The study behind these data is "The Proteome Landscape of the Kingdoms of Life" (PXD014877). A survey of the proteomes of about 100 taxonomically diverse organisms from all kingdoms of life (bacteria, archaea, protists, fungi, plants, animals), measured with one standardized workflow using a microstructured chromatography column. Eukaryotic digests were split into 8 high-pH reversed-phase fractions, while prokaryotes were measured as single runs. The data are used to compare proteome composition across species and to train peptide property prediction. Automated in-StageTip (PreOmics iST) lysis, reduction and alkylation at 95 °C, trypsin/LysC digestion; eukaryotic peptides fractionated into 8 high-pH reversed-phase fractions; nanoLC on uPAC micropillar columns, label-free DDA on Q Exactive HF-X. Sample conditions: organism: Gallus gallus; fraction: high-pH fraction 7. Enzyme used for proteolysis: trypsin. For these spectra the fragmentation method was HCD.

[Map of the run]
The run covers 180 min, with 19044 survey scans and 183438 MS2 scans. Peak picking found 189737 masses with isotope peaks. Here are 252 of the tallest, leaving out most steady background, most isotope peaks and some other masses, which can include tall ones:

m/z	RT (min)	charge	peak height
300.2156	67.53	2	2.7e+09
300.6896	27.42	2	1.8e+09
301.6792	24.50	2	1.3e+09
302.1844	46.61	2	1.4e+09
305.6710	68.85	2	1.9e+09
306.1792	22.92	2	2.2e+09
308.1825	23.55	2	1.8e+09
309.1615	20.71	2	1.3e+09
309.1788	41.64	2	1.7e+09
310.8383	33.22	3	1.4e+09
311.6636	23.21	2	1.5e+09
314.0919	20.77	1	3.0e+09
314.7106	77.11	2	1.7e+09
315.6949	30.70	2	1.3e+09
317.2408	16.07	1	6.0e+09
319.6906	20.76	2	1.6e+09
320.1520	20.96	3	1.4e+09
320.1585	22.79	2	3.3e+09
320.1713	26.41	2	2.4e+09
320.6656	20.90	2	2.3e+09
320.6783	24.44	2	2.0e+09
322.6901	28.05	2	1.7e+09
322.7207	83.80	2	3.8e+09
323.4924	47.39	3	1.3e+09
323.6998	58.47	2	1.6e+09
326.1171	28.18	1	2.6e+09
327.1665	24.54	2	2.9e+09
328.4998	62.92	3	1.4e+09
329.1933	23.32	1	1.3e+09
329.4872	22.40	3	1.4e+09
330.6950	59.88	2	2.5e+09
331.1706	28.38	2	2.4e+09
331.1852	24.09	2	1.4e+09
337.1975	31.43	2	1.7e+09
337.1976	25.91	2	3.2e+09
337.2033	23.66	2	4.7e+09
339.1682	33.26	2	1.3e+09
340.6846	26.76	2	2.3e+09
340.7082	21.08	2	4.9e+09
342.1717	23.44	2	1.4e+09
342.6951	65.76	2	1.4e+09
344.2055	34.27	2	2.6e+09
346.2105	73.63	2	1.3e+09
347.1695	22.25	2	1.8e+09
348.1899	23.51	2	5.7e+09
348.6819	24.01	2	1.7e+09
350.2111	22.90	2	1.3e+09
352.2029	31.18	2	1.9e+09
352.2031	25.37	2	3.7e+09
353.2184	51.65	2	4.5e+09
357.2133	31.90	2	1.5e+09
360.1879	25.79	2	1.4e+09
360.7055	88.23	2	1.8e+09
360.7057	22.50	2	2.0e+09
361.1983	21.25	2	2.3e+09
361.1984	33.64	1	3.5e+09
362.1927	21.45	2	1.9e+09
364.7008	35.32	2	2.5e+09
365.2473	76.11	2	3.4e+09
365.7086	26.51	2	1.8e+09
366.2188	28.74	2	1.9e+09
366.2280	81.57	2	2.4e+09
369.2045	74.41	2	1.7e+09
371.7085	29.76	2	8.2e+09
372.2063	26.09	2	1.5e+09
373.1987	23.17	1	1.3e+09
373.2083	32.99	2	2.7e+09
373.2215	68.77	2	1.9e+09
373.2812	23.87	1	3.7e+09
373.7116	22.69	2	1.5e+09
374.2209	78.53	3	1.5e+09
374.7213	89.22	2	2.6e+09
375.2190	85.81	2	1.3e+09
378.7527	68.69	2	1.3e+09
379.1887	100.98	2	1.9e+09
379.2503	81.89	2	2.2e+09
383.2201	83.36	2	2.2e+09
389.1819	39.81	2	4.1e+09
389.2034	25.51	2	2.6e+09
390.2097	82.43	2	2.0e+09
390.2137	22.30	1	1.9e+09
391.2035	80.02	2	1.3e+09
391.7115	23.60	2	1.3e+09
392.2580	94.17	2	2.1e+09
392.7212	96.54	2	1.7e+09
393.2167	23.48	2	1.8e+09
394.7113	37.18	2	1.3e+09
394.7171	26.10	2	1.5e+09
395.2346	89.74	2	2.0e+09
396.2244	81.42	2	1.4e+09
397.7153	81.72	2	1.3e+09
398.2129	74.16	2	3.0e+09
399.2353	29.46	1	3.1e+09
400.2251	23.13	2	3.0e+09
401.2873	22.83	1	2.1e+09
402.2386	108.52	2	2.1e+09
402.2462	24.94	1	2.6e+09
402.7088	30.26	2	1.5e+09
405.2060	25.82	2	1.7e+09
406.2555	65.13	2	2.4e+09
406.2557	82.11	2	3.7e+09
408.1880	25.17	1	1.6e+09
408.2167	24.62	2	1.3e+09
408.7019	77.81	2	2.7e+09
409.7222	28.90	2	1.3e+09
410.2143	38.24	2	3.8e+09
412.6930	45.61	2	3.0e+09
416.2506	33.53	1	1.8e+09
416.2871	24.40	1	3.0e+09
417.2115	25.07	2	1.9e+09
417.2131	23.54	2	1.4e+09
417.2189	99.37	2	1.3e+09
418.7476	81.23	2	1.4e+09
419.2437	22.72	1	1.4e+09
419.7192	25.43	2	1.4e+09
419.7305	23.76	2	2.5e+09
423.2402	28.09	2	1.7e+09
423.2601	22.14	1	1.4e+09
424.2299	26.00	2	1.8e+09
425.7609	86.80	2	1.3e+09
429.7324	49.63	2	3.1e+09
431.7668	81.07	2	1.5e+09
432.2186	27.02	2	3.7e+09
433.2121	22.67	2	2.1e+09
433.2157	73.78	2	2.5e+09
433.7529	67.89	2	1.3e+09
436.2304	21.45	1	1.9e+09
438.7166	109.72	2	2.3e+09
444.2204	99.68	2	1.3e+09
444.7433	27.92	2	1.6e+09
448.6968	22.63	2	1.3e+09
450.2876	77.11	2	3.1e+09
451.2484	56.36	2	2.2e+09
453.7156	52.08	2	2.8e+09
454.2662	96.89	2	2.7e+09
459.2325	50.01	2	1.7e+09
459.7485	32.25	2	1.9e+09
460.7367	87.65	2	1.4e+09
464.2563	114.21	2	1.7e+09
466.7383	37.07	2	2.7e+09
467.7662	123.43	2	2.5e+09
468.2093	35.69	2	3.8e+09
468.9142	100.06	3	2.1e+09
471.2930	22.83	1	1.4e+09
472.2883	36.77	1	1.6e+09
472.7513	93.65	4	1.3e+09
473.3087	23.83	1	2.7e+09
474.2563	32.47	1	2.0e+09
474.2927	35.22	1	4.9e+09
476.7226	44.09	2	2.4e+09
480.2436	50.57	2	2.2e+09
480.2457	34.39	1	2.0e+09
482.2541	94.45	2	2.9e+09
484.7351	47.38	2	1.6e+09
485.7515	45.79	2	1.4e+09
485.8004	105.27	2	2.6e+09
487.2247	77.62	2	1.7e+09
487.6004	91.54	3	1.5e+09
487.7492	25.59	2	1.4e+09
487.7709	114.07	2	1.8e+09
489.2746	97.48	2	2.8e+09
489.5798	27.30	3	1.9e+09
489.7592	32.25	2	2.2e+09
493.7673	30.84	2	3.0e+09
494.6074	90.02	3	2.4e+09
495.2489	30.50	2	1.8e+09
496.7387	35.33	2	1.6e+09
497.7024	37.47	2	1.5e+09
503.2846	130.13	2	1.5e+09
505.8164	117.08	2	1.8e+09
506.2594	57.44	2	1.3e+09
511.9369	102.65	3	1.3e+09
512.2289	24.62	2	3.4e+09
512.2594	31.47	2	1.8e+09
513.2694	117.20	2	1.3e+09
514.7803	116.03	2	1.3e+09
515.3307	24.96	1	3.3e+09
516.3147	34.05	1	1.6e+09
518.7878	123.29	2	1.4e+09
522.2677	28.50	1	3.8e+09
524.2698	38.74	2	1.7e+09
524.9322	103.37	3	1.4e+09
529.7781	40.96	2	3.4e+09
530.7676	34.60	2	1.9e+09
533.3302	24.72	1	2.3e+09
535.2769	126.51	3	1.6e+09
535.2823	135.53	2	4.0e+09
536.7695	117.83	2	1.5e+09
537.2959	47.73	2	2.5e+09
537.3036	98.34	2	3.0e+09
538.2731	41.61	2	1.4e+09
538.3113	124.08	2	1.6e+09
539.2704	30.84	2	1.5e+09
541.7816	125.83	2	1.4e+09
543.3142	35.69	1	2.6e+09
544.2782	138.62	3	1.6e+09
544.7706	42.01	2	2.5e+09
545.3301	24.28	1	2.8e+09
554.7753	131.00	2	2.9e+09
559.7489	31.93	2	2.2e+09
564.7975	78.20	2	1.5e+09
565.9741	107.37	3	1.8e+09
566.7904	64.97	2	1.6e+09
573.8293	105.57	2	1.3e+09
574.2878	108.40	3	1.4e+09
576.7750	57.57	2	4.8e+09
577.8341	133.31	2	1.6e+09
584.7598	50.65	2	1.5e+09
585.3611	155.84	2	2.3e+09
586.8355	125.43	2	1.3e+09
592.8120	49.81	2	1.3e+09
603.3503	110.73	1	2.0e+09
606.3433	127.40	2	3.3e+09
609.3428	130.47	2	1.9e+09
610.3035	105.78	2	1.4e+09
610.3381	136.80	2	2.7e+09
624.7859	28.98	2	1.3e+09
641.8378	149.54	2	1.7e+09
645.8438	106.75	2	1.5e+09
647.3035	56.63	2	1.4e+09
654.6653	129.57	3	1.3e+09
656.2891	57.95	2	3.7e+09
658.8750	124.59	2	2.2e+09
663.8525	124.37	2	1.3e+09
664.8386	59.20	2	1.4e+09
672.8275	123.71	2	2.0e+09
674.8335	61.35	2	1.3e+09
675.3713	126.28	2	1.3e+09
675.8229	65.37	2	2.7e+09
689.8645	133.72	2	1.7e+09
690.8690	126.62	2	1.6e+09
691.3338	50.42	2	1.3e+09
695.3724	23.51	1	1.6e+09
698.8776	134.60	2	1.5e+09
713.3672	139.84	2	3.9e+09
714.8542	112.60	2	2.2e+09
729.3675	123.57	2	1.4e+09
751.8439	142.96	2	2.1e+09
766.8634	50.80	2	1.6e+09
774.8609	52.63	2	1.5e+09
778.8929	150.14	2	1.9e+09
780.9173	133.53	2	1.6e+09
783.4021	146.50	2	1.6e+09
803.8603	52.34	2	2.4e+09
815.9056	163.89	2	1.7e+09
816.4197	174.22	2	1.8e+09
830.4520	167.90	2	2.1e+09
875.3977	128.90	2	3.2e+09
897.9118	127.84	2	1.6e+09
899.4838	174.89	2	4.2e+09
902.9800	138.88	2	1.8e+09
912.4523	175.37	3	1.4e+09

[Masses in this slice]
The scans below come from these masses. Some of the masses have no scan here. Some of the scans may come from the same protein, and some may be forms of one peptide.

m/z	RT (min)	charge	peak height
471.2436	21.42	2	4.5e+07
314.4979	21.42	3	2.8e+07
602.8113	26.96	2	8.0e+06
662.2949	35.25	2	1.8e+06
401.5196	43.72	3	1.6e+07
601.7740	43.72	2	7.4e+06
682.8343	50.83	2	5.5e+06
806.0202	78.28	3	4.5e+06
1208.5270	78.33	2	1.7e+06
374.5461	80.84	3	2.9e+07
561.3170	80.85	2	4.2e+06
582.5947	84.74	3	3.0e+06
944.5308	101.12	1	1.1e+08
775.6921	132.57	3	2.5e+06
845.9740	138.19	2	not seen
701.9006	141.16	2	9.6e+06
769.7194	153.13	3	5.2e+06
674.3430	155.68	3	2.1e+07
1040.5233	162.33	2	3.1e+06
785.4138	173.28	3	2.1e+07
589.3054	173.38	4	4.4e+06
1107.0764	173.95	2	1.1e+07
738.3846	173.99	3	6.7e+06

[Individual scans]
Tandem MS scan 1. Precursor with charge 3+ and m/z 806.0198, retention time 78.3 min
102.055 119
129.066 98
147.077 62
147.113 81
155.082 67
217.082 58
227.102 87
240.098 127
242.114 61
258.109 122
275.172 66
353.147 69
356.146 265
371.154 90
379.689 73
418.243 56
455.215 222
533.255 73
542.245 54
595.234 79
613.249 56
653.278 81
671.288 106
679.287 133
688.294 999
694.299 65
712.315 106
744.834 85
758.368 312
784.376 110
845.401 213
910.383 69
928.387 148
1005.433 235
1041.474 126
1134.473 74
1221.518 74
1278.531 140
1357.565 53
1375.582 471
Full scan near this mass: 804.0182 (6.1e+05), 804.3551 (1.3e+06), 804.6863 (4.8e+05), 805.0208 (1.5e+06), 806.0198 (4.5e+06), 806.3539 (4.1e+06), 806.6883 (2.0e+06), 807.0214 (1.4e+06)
Call: EQPEEVSELPGSEC[Carbamidomethyl]SPQEEQK
Reliability: confident
Other candidates: none
Source protein: Ras-responsive element-binding protein 1 (RREB1, O57415)
Peak identities: 102.055 = a1, 147.113 = y1, 155.082 = int(PG), 217.082 = int(SE), 227.102 = int(PE), 240.098 = b2-H2O, 242.114 = int(PGS), 258.109 = b2, 275.172 = y2, 356.146 = int(PEE), 371.154 = int(PGSE), 379.689 = y6 2+, 455.215 = int(PEEV), 533.255 = y4, 542.245 = int(PEEVS), 595.234 = b5-H2O, 613.249 = b5, 671.288 = int(PEEVSE), 679.287 = y12-H2O 2+, 688.294 = y12 2+, 694.299 = b6-H2O, 712.315 = b6, 744.834 = y13 2+, 758.368 = y6, 845.401 = y7, 910.383 = b8-H2O, 928.387 = b8, 1005.433 = y8, 1041.474 = b9, 1134.473 = y9, 1221.518 = y10, 1278.531 = y11, 1357.565 = y12-H2O, 1375.582 = y12

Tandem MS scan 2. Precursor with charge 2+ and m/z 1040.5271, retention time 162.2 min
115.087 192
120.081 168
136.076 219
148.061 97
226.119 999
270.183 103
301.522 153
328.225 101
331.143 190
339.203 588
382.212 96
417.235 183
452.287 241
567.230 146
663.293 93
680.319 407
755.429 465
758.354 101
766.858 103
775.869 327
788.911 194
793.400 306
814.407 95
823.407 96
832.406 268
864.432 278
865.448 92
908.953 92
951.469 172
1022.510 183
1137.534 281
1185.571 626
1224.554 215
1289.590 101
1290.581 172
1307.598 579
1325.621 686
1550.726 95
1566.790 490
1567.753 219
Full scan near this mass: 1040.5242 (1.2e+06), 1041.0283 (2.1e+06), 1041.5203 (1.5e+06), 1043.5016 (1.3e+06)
Call: SPMNHILASADSTPQLLGVE
Reliability: confident
Other candidates: none
Source protein: Ras-responsive element-binding protein 1 (RREB1, O57415)
Peak identities: 148.061 = y1, 226.119 = int(PQ), 270.183 = int(LGV), 339.203 = int(PQL), 417.235 = y4, 452.287 = int(PQLL), 567.230 = b5, 663.293 = b6-NH3, 680.319 = b6, 755.429 = y7, 766.858 = b15-H2O 2+, 775.869 = b15 2+, 793.400 = b7, 823.407 = b16-H2O 2+, 832.406 = b16 2+, 864.432 = b8, 908.953 = b18-NH3 2+, 951.469 = b9, 1022.510 = b10, 1137.534 = b11, 1224.554 = b12, 1307.598 = b13-H2O, 1325.621 = b13, 1550.726 = b15

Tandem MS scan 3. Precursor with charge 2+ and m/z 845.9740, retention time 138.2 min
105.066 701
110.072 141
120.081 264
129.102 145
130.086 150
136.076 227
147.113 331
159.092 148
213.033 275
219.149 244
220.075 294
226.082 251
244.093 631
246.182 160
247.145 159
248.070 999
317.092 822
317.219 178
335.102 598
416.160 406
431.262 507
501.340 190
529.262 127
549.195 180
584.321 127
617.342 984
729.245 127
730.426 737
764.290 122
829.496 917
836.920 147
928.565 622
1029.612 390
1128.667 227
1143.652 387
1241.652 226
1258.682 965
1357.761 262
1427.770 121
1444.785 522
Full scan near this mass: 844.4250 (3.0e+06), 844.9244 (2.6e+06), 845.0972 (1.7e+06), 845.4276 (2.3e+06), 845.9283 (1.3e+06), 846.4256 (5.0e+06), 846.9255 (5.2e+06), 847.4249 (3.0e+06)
Call: VFSTQGQSELILLQK
Reliability: probable
Other candidates: none
Source protein: eIF5-mimic protein 1 (BZW2, Q5ZL42)
Peak identities: 120.081 = immonium F, 129.102 = y1-H2O, 130.086 = y1-NH3, 147.113 = y1, 219.149 = a2, 247.145 = b2, 501.340 = y4, 1128.667 = y10, 1357.761 = y12, 1427.770 = y13-NH3, 1444.785 = y13

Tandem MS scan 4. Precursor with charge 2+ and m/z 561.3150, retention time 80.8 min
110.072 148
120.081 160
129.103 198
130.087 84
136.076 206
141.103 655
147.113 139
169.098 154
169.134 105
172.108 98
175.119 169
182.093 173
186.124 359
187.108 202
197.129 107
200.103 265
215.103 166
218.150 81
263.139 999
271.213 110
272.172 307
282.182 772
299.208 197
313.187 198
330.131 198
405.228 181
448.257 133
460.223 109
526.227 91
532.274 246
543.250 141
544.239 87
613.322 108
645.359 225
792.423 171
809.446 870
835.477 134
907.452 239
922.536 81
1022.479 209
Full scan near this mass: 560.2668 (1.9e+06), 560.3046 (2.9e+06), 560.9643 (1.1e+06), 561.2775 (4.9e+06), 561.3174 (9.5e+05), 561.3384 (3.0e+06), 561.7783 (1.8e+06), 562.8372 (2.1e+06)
Call: QAIPVMLHGR
Reliability: likely
Other candidates: none
Source protein: Probable ATP-dependent RNA helicase DDX52 (DDX52, Q5F3Y6), if the peptide is right
Peak identities: 110.072 = immonium H, 172.108 = a2, 175.119 = y1, 182.093 = b2-H2O, 200.103 = b2, 282.182 = int(AIP), 313.187 = b3, 405.228 = y7 2+, 613.322 = y5, 792.423 = y7-NH3, 809.446 = y7, 922.536 = y8

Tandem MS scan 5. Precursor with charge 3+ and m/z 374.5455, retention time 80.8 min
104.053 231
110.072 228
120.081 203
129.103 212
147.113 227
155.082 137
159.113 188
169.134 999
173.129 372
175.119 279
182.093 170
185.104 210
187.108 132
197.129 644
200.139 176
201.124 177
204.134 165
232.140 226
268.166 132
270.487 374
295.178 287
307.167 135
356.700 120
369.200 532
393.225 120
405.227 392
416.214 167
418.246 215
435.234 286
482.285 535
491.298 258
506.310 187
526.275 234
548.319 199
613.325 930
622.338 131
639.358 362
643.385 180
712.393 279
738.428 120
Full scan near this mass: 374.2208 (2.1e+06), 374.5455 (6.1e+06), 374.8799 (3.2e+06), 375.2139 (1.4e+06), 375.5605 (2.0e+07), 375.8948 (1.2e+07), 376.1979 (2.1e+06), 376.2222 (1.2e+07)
Call: QAIPVMLHGR
Reliability: confident
Other candidates: none
Source protein: Probable ATP-dependent RNA helicase DDX52 (DDX52, Q5F3Y6)
Peak identities: 104.053 = immonium M, 110.072 = immonium H, 169.134 = int(PV-CO), 175.119 = y1, 182.093 = b2-H2O, 185.104 = y3 2+, 197.129 = int(PV), 232.140 = y2, 270.487 = y7 3+, 295.178 = b3-H2O, 307.167 = y5 2+, 356.700 = y6 2+, 369.200 = y3, 405.227 = y7 2+, 482.285 = y4, 491.298 = b5-H2O, 613.325 = y5, 622.338 = b6-H2O, 712.393 = y6

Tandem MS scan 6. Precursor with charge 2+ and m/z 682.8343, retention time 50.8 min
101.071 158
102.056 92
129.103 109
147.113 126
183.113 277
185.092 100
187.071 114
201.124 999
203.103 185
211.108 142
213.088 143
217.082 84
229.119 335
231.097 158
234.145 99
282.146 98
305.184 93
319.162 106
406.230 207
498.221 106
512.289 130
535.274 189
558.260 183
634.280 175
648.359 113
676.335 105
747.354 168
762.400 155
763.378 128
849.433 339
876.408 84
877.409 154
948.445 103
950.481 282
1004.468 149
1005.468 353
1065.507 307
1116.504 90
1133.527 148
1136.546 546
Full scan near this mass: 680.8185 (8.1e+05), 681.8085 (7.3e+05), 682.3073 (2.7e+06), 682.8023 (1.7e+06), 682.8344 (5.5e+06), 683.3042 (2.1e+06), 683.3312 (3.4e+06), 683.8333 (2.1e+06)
Call: EVADTSNLETASK
Reliability: probable
Other candidates: none
Source protein: Probable ATP-dependent RNA helicase DDX52 (DDX52, Q5F3Y6)
Peak identities: 102.056 = a1, 129.103 = y1-H2O, 147.113 = y1, 187.071 = int(AD), 201.124 = a2, 203.103 = int(ET-CO), 211.108 = b2-H2O, 213.088 = int(ET-H2O), 217.082 = int(DT), 229.119 = b2, 231.097 = int(ET), 234.145 = y2, 282.146 = b3-H2O, 305.184 = y3, 406.230 = y4, 498.221 = b5-H2O, 535.274 = y5, 648.359 = y6, 762.400 = y7, 849.433 = y8, 950.481 = y9, 1065.507 = y10, 1136.546 = y11

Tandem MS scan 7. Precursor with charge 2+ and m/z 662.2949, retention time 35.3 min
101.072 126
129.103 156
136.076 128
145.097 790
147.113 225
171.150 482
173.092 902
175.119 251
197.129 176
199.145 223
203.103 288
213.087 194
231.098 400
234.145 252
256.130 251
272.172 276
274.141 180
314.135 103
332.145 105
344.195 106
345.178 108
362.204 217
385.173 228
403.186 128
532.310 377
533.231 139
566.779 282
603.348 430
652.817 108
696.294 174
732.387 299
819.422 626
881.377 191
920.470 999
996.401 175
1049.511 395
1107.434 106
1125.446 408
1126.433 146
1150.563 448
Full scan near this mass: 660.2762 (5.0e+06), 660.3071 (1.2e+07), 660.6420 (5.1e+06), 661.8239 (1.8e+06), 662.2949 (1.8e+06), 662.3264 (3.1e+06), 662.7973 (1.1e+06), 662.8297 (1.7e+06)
Call: VVEDGQYGEGDR
Reliability: confident
Other candidates: none
Source protein: Ras-responsive element-binding protein 1 (RREB1, O57415)
Peak identities: 101.072 = immonium Q, 136.076 = immonium Y, 171.150 = a2, 175.119 = y1, 199.145 = b2, 533.231 = y5, 696.294 = y6, 881.377 = y8, 996.401 = y9, 1107.434 = y10-H2O, 1125.446 = y10

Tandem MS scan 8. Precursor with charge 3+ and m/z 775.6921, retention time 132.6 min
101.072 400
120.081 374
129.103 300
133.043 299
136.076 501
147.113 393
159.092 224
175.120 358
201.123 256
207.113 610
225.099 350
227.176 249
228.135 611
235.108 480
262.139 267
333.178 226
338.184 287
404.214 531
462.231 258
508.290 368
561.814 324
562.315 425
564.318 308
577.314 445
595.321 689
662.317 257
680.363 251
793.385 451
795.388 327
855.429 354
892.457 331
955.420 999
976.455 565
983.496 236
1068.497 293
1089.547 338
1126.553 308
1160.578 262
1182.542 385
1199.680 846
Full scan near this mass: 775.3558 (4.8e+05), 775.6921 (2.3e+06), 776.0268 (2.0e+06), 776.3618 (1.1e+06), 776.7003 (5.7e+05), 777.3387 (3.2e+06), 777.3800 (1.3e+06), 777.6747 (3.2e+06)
Call: SHLGISPYQC[Carbamidomethyl]NIC[Carbamidomethyl]DYIAADK
Reliability: confident
Other candidates: none
Source protein: Ras-responsive element-binding protein 1 (RREB1, O57415)
Peak identities: 101.072 = immonium Q, 129.103 = y1-H2O, 133.043 = immonium C(cam), 136.076 = immonium Y, 147.113 = y1, 201.123 = int(IS), 225.099 = b2, 228.135 = int(NI), 262.139 = y2, 333.178 = y3, 338.184 = b3, 404.214 = y4, 508.290 = b5, 577.314 = b6-H2O, 595.321 = b6, 680.363 = y6, 795.388 = y7, 855.429 = b8, 955.420 = y8, 983.496 = b9, 1068.497 = y9, 1182.542 = y10

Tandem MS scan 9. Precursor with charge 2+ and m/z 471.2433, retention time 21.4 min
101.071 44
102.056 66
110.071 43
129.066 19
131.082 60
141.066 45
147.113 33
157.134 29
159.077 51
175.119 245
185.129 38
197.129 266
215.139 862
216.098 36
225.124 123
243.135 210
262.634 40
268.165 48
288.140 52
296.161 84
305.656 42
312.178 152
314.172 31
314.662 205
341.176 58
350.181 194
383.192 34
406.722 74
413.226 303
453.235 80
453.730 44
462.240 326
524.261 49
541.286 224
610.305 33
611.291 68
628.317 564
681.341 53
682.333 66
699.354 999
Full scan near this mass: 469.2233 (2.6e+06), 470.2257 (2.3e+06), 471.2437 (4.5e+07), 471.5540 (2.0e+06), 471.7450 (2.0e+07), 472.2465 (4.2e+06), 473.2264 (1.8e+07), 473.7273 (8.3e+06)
Call: ELASQTHR
Reliability: confident
Other candidates: none
Source protein: Probable ATP-dependent RNA helicase DDX52 (DDX52, Q5F3Y6)
Peak identities: 101.071 = immonium Q, 102.056 = a1, 110.071 = immonium H, 131.082 = int(AS-CO), 141.066 = int(AS-H2O), 157.134 = int(LA-CO), 159.077 = int(AS), 175.119 = y1, 185.129 = int(LA), 215.139 = a2, 216.098 = int(SQ), 225.124 = b2-H2O, 243.135 = b2, 262.634 = y4-NH3 2+, 296.161 = b3-H2O, 305.656 = y5-H2O 2+, 312.178 = y2, 314.172 = b3, 314.662 = y5 2+, 341.176 = y6-H2O 2+, 350.181 = y6 2+, 383.192 = b4-H2O, 406.722 = y7 2+, 413.226 = y3, 462.240 = prec-H2O 2+, 524.261 = y4-NH3, 541.286 = y4, 610.305 = y5-H2O, 611.291 = y5-NH3, 628.317 = y5, 681.341 = y6-H2O, 682.333 = y6-NH3, 699.354 = y6

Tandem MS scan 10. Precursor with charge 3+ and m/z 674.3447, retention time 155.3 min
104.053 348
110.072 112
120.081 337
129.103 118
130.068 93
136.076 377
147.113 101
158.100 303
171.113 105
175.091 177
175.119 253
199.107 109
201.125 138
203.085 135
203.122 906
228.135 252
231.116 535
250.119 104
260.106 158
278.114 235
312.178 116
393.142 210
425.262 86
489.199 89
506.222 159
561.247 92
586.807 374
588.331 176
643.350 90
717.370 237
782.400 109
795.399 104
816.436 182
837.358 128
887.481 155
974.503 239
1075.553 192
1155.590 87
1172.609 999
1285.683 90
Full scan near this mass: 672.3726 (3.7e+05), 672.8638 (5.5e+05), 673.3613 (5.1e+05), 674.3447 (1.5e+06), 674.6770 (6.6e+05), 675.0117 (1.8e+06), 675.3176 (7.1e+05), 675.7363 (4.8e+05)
Call: MVINYDLPTSAVEYIHR
Reliability: confident
Other candidates: none
Source protein: Probable ATP-dependent RNA helicase DDX52 (DDX52, Q5F3Y6)
Peak identities: 104.053 = immonium M, 110.072 = immonium H, 136.076 = immonium Y, 171.113 = int(AV), 175.119 = y1, 199.107 = int(PT), 203.122 = a2, 228.135 = int(IN), 231.116 = b2, 250.119 = int(NY-CO), 278.114 = int(NY), 312.178 = y2, 393.142 = int(NYD), 425.262 = y3, 506.222 = int(INYD), 586.807 = y10 2+, 588.331 = y4, 643.350 = y11 2+, 717.370 = y5, 782.400 = y13 2+, 816.436 = y6, 887.481 = y7, 974.503 = y8, 1075.553 = y9, 1155.590 = y10-NH3, 1172.609 = y10, 1285.683 = y11

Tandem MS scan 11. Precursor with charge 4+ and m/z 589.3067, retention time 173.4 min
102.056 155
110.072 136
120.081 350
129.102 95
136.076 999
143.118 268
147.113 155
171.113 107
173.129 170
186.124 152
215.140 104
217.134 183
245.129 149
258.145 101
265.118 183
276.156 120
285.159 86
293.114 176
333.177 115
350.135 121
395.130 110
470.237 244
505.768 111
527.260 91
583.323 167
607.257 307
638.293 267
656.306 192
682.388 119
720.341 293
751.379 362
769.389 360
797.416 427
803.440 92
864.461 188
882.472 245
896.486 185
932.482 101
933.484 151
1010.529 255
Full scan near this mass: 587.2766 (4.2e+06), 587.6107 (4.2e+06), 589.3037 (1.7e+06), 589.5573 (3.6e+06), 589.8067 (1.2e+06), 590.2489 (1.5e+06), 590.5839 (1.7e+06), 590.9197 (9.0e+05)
Call: ELFHELIYEGINVDVIHADK
Reliability: confident
Other candidates: none
Source protein: Probable ATP-dependent RNA helicase DDX52 (DDX52, Q5F3Y6)
Peak identities: 102.056 = a1, 110.072 = immonium H, 120.081 = immonium F, 129.102 = y1-H2O, 136.076 = immonium Y, 143.118 = int(GI-CO), 147.113 = y1, 171.113 = int(GI), 215.140 = a2, 265.118 = int(YE-CO), 293.114 = int(YE), 333.177 = y3, 350.135 = int(YEG), 470.237 = y4, 505.768 = y9 2+, 527.260 = b4, 583.323 = y5, 638.293 = b5-H2O, 656.306 = b5, 682.388 = y6, 751.379 = b6-H2O, 769.389 = b6, 797.416 = y7, 864.461 = b7-H2O, 882.472 = b7, 896.486 = y8, 1010.529 = y9

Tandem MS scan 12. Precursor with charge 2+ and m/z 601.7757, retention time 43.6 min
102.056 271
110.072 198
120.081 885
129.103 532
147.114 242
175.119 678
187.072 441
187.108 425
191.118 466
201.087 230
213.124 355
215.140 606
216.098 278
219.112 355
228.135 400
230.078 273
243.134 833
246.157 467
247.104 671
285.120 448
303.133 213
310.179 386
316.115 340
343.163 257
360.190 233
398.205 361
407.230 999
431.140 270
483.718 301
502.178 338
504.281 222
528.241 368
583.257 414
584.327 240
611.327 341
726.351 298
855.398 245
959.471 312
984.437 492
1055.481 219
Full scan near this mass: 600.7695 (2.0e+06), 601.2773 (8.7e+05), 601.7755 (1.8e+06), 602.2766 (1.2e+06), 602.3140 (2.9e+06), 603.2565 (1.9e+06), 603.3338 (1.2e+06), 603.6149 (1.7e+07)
Call: FAEEDHDAIR
Reliability: confident
Other candidates: none
Source protein: eIF5-mimic protein 1 (BZW2, Q5ZL42)
Peak identities: 102.056 = immonium E, 110.072 = immonium H, 120.081 = immonium F, 175.119 = y1, 191.118 = a2, 219.112 = b2, 483.718 = y8-H2O 2+, 528.241 = y9 2+, 611.327 = y5, 726.351 = y6, 855.398 = y7, 984.437 = y8, 1055.481 = y9

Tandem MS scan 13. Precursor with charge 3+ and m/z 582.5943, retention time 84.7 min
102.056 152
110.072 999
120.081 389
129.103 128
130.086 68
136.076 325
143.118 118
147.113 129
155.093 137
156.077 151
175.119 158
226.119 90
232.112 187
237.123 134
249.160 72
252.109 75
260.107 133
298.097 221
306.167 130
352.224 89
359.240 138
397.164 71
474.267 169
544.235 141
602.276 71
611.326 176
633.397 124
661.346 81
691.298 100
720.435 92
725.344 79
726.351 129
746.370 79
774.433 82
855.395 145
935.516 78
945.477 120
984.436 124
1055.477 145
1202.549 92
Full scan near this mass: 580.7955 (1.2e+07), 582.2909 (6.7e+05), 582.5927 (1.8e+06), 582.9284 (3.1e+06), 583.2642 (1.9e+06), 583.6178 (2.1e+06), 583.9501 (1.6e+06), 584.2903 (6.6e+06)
Against scan 12, this peptide measures about 543.22 Da heavier. The peaks in common include that scan's y1, y5, y6, y7, y8 and y9.
Call: HC[Carbamidomethyl]VFFAEEDHDAIR
Reliability: confident
Other candidates: none
Source protein: eIF5-mimic protein 1 (BZW2, Q5ZL42)
Peak identities: 102.056 = immonium E, 110.072 = immonium H, 120.081 = immonium F, 175.119 = y1, 232.112 = int(C[Carbamidomethyl]V-CO), 260.107 = int(C[Carbamidomethyl]V), 298.097 = b2, 306.167 = y5 2+, 359.240 = y3, 397.164 = b3, 474.267 = y4, 544.235 = b4, 611.326 = y5, 691.298 = b5, 726.351 = y6, 855.395 = y7, 984.436 = y8, 1055.477 = y9, 1202.549 = y10

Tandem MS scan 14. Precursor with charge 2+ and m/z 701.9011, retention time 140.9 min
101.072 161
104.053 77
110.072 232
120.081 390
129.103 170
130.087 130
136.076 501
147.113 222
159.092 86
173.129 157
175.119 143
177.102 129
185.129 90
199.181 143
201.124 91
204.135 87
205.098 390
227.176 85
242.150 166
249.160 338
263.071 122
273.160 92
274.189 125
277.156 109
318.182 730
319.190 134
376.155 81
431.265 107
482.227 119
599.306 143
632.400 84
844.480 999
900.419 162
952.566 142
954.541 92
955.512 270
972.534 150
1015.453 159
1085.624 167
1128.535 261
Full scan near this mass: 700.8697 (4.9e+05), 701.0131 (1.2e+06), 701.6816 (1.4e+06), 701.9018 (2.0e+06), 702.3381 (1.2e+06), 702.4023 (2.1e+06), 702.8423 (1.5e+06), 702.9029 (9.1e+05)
Call: GFIIQPDSSIVVK
Reliability: confident
Other candidates: none
Source protein: Ras-responsive element-binding protein 1 (RREB1, O57415)
Peak identities: 101.072 = immonium Q, 120.081 = immonium F, 129.103 = y1-H2O, 130.087 = y1-NH3, 147.113 = y1, 173.129 = int(SI-CO), 177.102 = a2, 199.181 = int(II-CO), 201.124 = int(SI), 205.098 = b2, 227.176 = int(II), 242.150 = int(IQ), 318.182 = b3, 431.265 = b4, 599.306 = int(PDSSIV), 632.400 = y6, 844.480 = y8, 955.512 = y9-NH3, 972.534 = y9, 1085.624 = y10

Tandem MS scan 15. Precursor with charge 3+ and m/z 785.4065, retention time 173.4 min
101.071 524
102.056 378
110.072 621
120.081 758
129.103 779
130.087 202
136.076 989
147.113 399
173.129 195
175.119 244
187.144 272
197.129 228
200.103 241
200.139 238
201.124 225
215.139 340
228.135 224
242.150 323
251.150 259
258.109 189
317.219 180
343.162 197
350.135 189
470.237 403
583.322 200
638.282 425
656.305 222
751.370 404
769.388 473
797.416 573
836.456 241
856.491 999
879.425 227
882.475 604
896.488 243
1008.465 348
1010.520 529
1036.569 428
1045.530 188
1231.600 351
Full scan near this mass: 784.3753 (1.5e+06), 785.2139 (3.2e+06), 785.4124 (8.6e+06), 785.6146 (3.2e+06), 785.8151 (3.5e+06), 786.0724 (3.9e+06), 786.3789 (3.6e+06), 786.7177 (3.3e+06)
Same neutral mass as scan 11, at another charge and at about the same time. Shared peaks include that scan's b6, b7, y1, y4, y5, y7, y8 and y9.
Call: ELFHELIYEGINVDVIHADK
Reliability: confident
Other candidates: none
Source protein: Probable ATP-dependent RNA helicase DDX52 (DDX52, Q5F3Y6)
Peak identities: 102.056 = a1, 110.072 = immonium H, 120.081 = immonium F, 129.103 = y1-H2O, 130.087 = y1-NH3, 136.076 = immonium Y, 147.113 = y1, 200.139 = int(IN-CO), 215.139 = a2, 228.135 = int(IN), 251.150 = int(IH), 350.135 = int(YEG), 470.237 = y4, 583.322 = y5, 656.305 = b5, 751.370 = b6-H2O, 769.388 = b6, 797.416 = y7, 882.475 = b7, 896.488 = y8, 1010.520 = y9, 1045.530 = b8, 1231.600 = b10

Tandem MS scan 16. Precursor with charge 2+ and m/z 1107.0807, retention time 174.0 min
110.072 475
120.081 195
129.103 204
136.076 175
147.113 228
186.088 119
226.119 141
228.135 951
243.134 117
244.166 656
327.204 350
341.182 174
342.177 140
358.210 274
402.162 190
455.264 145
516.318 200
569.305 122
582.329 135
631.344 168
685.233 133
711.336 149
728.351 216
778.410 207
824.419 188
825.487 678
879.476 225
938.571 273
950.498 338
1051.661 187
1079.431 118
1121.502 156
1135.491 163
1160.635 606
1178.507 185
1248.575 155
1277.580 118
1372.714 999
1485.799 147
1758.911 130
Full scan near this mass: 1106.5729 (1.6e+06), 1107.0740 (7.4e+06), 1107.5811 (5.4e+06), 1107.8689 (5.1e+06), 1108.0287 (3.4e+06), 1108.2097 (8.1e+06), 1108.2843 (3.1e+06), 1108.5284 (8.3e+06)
Call: INVQGTDLPDPIATFDQLQK
Reliability: confident
Other candidates: none
Source protein: Probable ATP-dependent RNA helicase DDX52 (DDX52, Q5F3Y6)
Peak identities: 120.081 = immonium F, 129.103 = y1-H2O, 147.113 = y1, 186.088 = int(QG), 228.135 = b2, 327.204 = b3, 342.177 = int(NVQ), 402.162 = int(QGTD), 455.264 = b4, 516.318 = y4, 631.344 = y5, 711.336 = b7-NH3, 778.410 = y6, 824.419 = b8-NH3, 950.498 = y8, 1160.635 = y10, 1372.714 = y12, 1485.799 = y13, 1758.911 = y16

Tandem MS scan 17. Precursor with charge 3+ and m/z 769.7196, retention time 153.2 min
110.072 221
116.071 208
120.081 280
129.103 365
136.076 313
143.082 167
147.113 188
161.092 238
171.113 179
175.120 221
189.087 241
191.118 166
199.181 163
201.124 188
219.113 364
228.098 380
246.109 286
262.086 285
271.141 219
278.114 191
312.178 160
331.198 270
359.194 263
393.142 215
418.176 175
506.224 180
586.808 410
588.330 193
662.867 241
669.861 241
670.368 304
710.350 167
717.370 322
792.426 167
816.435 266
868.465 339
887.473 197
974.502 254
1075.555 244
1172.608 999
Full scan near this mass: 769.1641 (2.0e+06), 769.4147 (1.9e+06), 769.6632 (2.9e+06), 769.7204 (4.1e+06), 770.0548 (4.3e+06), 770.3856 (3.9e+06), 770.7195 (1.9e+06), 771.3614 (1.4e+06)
Against scan 10, this peptide measures about 286.12 Da heavier. Recurring here: that scan's y4, y5, y6, y7, y8, y9, y10 and y10 2+.
Call: GVNM[Oxidation]VINYDLPTSAVEYIHR
Reliability: confident
Other candidates: none
Source protein: Probable ATP-dependent RNA helicase DDX52 (DDX52, Q5F3Y6)
Peak identities: 110.072 = immonium H, 129.103 = a2, 136.076 = immonium Y, 161.092 = int(TS-CO), 171.113 = int(AV), 175.120 = y1, 189.087 = int(TS), 262.086 = int(NM[Oxidation]), 271.141 = b3, 278.114 = int(NY), 312.178 = y2, 359.194 = int(TSAV), 393.142 = int(NYD), 418.176 = b4, 506.224 = int(INYD), 586.808 = y10 2+, 588.330 = y4, 717.370 = y5, 816.435 = y6, 887.473 = y7, 974.502 = y8, 1075.555 = y9, 1172.608 = y10

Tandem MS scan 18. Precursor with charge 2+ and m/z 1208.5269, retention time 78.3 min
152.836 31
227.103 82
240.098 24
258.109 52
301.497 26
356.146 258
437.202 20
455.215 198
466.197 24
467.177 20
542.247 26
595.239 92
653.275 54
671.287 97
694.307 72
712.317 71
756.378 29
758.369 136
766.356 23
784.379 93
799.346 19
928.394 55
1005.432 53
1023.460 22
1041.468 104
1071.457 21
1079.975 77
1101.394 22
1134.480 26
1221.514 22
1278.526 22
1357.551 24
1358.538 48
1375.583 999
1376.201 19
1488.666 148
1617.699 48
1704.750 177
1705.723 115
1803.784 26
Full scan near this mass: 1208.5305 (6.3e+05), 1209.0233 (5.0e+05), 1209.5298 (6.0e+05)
The same neutral mass as scan 1, at another charge and at about the same time. The peaks in common include scan 1's b8, b9, y6, y8, y9, y10, y11 and y12.
Call: EQPEEVSELPGSEC[Carbamidomethyl]SPQEEQK
Reliability: confident
Other candidates: none
Source protein: Ras-responsive element-binding protein 1 (RREB1, O57415)
Peak identities: 227.103 = int(PE), 240.098 = b2-H2O, 258.109 = b2, 356.146 = int(PEE), 455.215 = int(PEEV), 466.197 = b4-H2O, 467.177 = b4-NH3, 542.247 = int(PEEVS), 595.239 = b5-H2O, 671.287 = int(PEEVSE), 694.307 = b6-H2O, 712.317 = b6, 758.369 = y6, 799.346 = b7, 928.394 = b8, 1005.432 = y8, 1023.460 = b9-H2O, 1041.468 = b9, 1071.457 = y19-NH3 2+, 1079.975 = y19 2+, 1134.480 = y9, 1221.514 = y10, 1278.526 = y11, 1357.551 = y12-H2O, 1358.538 = y12-NH3, 1375.583 = y12, 1488.666 = y13, 1617.699 = y14, 1704.750 = y15, 1803.784 = y16

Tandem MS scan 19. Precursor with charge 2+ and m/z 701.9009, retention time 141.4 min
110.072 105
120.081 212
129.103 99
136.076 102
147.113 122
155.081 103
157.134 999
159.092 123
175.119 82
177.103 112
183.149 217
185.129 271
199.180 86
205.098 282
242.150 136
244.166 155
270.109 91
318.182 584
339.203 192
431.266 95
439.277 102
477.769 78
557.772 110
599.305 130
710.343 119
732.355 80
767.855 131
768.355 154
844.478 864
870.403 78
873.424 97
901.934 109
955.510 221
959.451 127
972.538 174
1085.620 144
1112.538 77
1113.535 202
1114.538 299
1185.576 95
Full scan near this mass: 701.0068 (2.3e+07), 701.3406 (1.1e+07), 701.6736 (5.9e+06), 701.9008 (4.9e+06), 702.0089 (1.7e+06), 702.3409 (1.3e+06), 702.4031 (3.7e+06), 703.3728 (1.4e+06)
The same precursor as scan 14. Recurring here: that scan's b2, b3, b4, y1, y8, y9 and y10.
Call: GFIIQPDSSIVVK
Reliability: probable
Other candidates: none
Source protein: Ras-responsive element-binding protein 1 (RREB1, O57415)
Peak identities: 120.081 = immonium F, 129.103 = y1-H2O, 147.113 = y1, 177.103 = a2, 205.098 = b2, 318.182 = b3, 339.203 = int(IQP), 431.266 = b4, 477.769 = y9-H2O 2+, 599.305 = int(PDSSIV), 844.478 = y8, 955.510 = y9-NH3, 972.538 = y9, 1085.620 = y10

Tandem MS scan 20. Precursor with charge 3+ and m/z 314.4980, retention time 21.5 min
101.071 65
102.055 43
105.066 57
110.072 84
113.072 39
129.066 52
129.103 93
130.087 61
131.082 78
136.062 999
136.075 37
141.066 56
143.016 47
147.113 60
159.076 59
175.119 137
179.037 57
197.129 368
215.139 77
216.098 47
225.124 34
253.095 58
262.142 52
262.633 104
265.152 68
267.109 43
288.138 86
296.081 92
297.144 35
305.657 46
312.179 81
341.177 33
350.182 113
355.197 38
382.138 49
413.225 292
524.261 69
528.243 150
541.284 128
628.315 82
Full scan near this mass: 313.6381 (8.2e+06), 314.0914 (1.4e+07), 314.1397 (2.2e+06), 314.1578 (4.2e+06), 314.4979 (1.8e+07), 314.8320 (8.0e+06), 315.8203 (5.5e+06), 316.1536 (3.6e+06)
Same neutral mass as scan 9, at another charge and at about the same time. Recurring here: that scan's y1, y2, y3, y4, y5 and y6 2+.
Call: ELASQTHR
Reliability: confident
Other candidates: none
Source protein: Probable ATP-dependent RNA helicase DDX52 (DDX52, Q5F3Y6)
Peak identities: 101.071 = immonium Q, 102.055 = a1, 110.072 = immonium H, 175.119 = y1, 215.139 = a2, 225.124 = b2-H2O, 262.142 = y4-H2O 2+, 262.633 = y4-NH3 2+, 305.657 = y5-H2O 2+, 312.179 = y2, 341.177 = y6-H2O 2+, 350.182 = y6 2+, 413.225 = y3, 524.261 = y4-NH3, 541.284 = y4, 628.315 = y5

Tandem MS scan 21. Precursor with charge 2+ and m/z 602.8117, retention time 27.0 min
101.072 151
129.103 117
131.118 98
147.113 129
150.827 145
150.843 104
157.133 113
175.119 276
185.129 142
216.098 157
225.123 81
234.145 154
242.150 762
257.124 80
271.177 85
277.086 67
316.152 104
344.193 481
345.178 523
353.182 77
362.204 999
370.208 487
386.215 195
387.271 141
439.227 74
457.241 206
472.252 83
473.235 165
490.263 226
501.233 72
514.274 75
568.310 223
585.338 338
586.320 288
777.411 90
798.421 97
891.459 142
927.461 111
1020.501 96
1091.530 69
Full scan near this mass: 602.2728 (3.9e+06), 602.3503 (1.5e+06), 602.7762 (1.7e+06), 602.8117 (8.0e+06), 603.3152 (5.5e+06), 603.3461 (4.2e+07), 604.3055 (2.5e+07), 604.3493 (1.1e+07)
Call: IAENGGTSQTVK
Reliability: probable
Other candidates: none
Source protein: Ras-responsive element-binding protein 1 (RREB1, O57415)
Peak identities: 101.072 = immonium Q, 129.103 = y1-H2O, 147.113 = y1, 157.133 = a2, 185.129 = b2, 777.411 = y8, 891.459 = y9, 1020.501 = y10, 1091.530 = y11

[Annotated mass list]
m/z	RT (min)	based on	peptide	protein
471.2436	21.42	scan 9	ELASQTHR	DDX52
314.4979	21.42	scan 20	ELASQTHR	DDX52
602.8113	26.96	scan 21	IAENGGTSQTVK	RREB1
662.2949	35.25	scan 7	VVEDGQYGEGDR	RREB1
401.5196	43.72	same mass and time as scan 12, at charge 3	FAEEDHDAIR	BZW2
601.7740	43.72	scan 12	FAEEDHDAIR	BZW2
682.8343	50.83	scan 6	EVADTSNLETASK	DDX52
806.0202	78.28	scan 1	EQPEEVSELPGSEC[Carbamidomethyl]SPQEEQK	RREB1
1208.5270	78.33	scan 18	EQPEEVSELPGSEC[Carbamidomethyl]SPQEEQK	RREB1
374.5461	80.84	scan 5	QAIPVMLHGR	DDX52
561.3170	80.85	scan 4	QAIPVMLHGR (uncertain)	DDX52, if the peptide is right
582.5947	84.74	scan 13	HC[Carbamidomethyl]VFFAEEDHDAIR	BZW2
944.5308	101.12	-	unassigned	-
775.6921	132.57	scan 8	SHLGISPYQC[Carbamidomethyl]NIC[Carbamidomethyl]DYIAADK	RREB1
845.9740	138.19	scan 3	VFSTQGQSELILLQK	BZW2
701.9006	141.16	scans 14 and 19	GFIIQPDSSIVVK	RREB1
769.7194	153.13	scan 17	GVNM[Oxidation]VINYDLPTSAVEYIHR	DDX52
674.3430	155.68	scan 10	MVINYDLPTSAVEYIHR	DDX52
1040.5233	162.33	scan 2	SPMNHILASADSTPQLLGVE	RREB1
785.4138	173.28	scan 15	ELFHELIYEGINVDVIHADK	DDX52
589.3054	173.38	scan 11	ELFHELIYEGINVDVIHADK	DDX52
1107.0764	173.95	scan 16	INVQGTDLPDPIATFDQLQK	DDX52
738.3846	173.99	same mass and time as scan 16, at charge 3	INVQGTDLPDPIATFDQLQK	DDX52

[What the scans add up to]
- Scans 1, 2, 7, 8, 14, 18, 19 and 21: 6 peptides of Ras-responsive element-binding protein 1 (RREB1, O57415). These scans cover residues 11-22, 172-183, 427-439, 643-662, 1217-1237 and 1596-1615 of its 1615 residues.
- Scans 3, 12 and 13: 3 peptides of eIF5-mimic protein 1 (BZW2, Q5ZL42). These scans cover residues 96-109 and 331-345 of its 414 residues.
- Scans 5, 6, 9, 10, 11, 15, 16, 17 and 20: 7 peptides of Probable ATP-dependent RNA helicase DDX52 (DDX52, Q5F3Y6). These scans cover residues 143-162, 188-197, 239-246, 421-440, 474-493 and 590-602 of its 603 residues. Scan 4 may belong here too.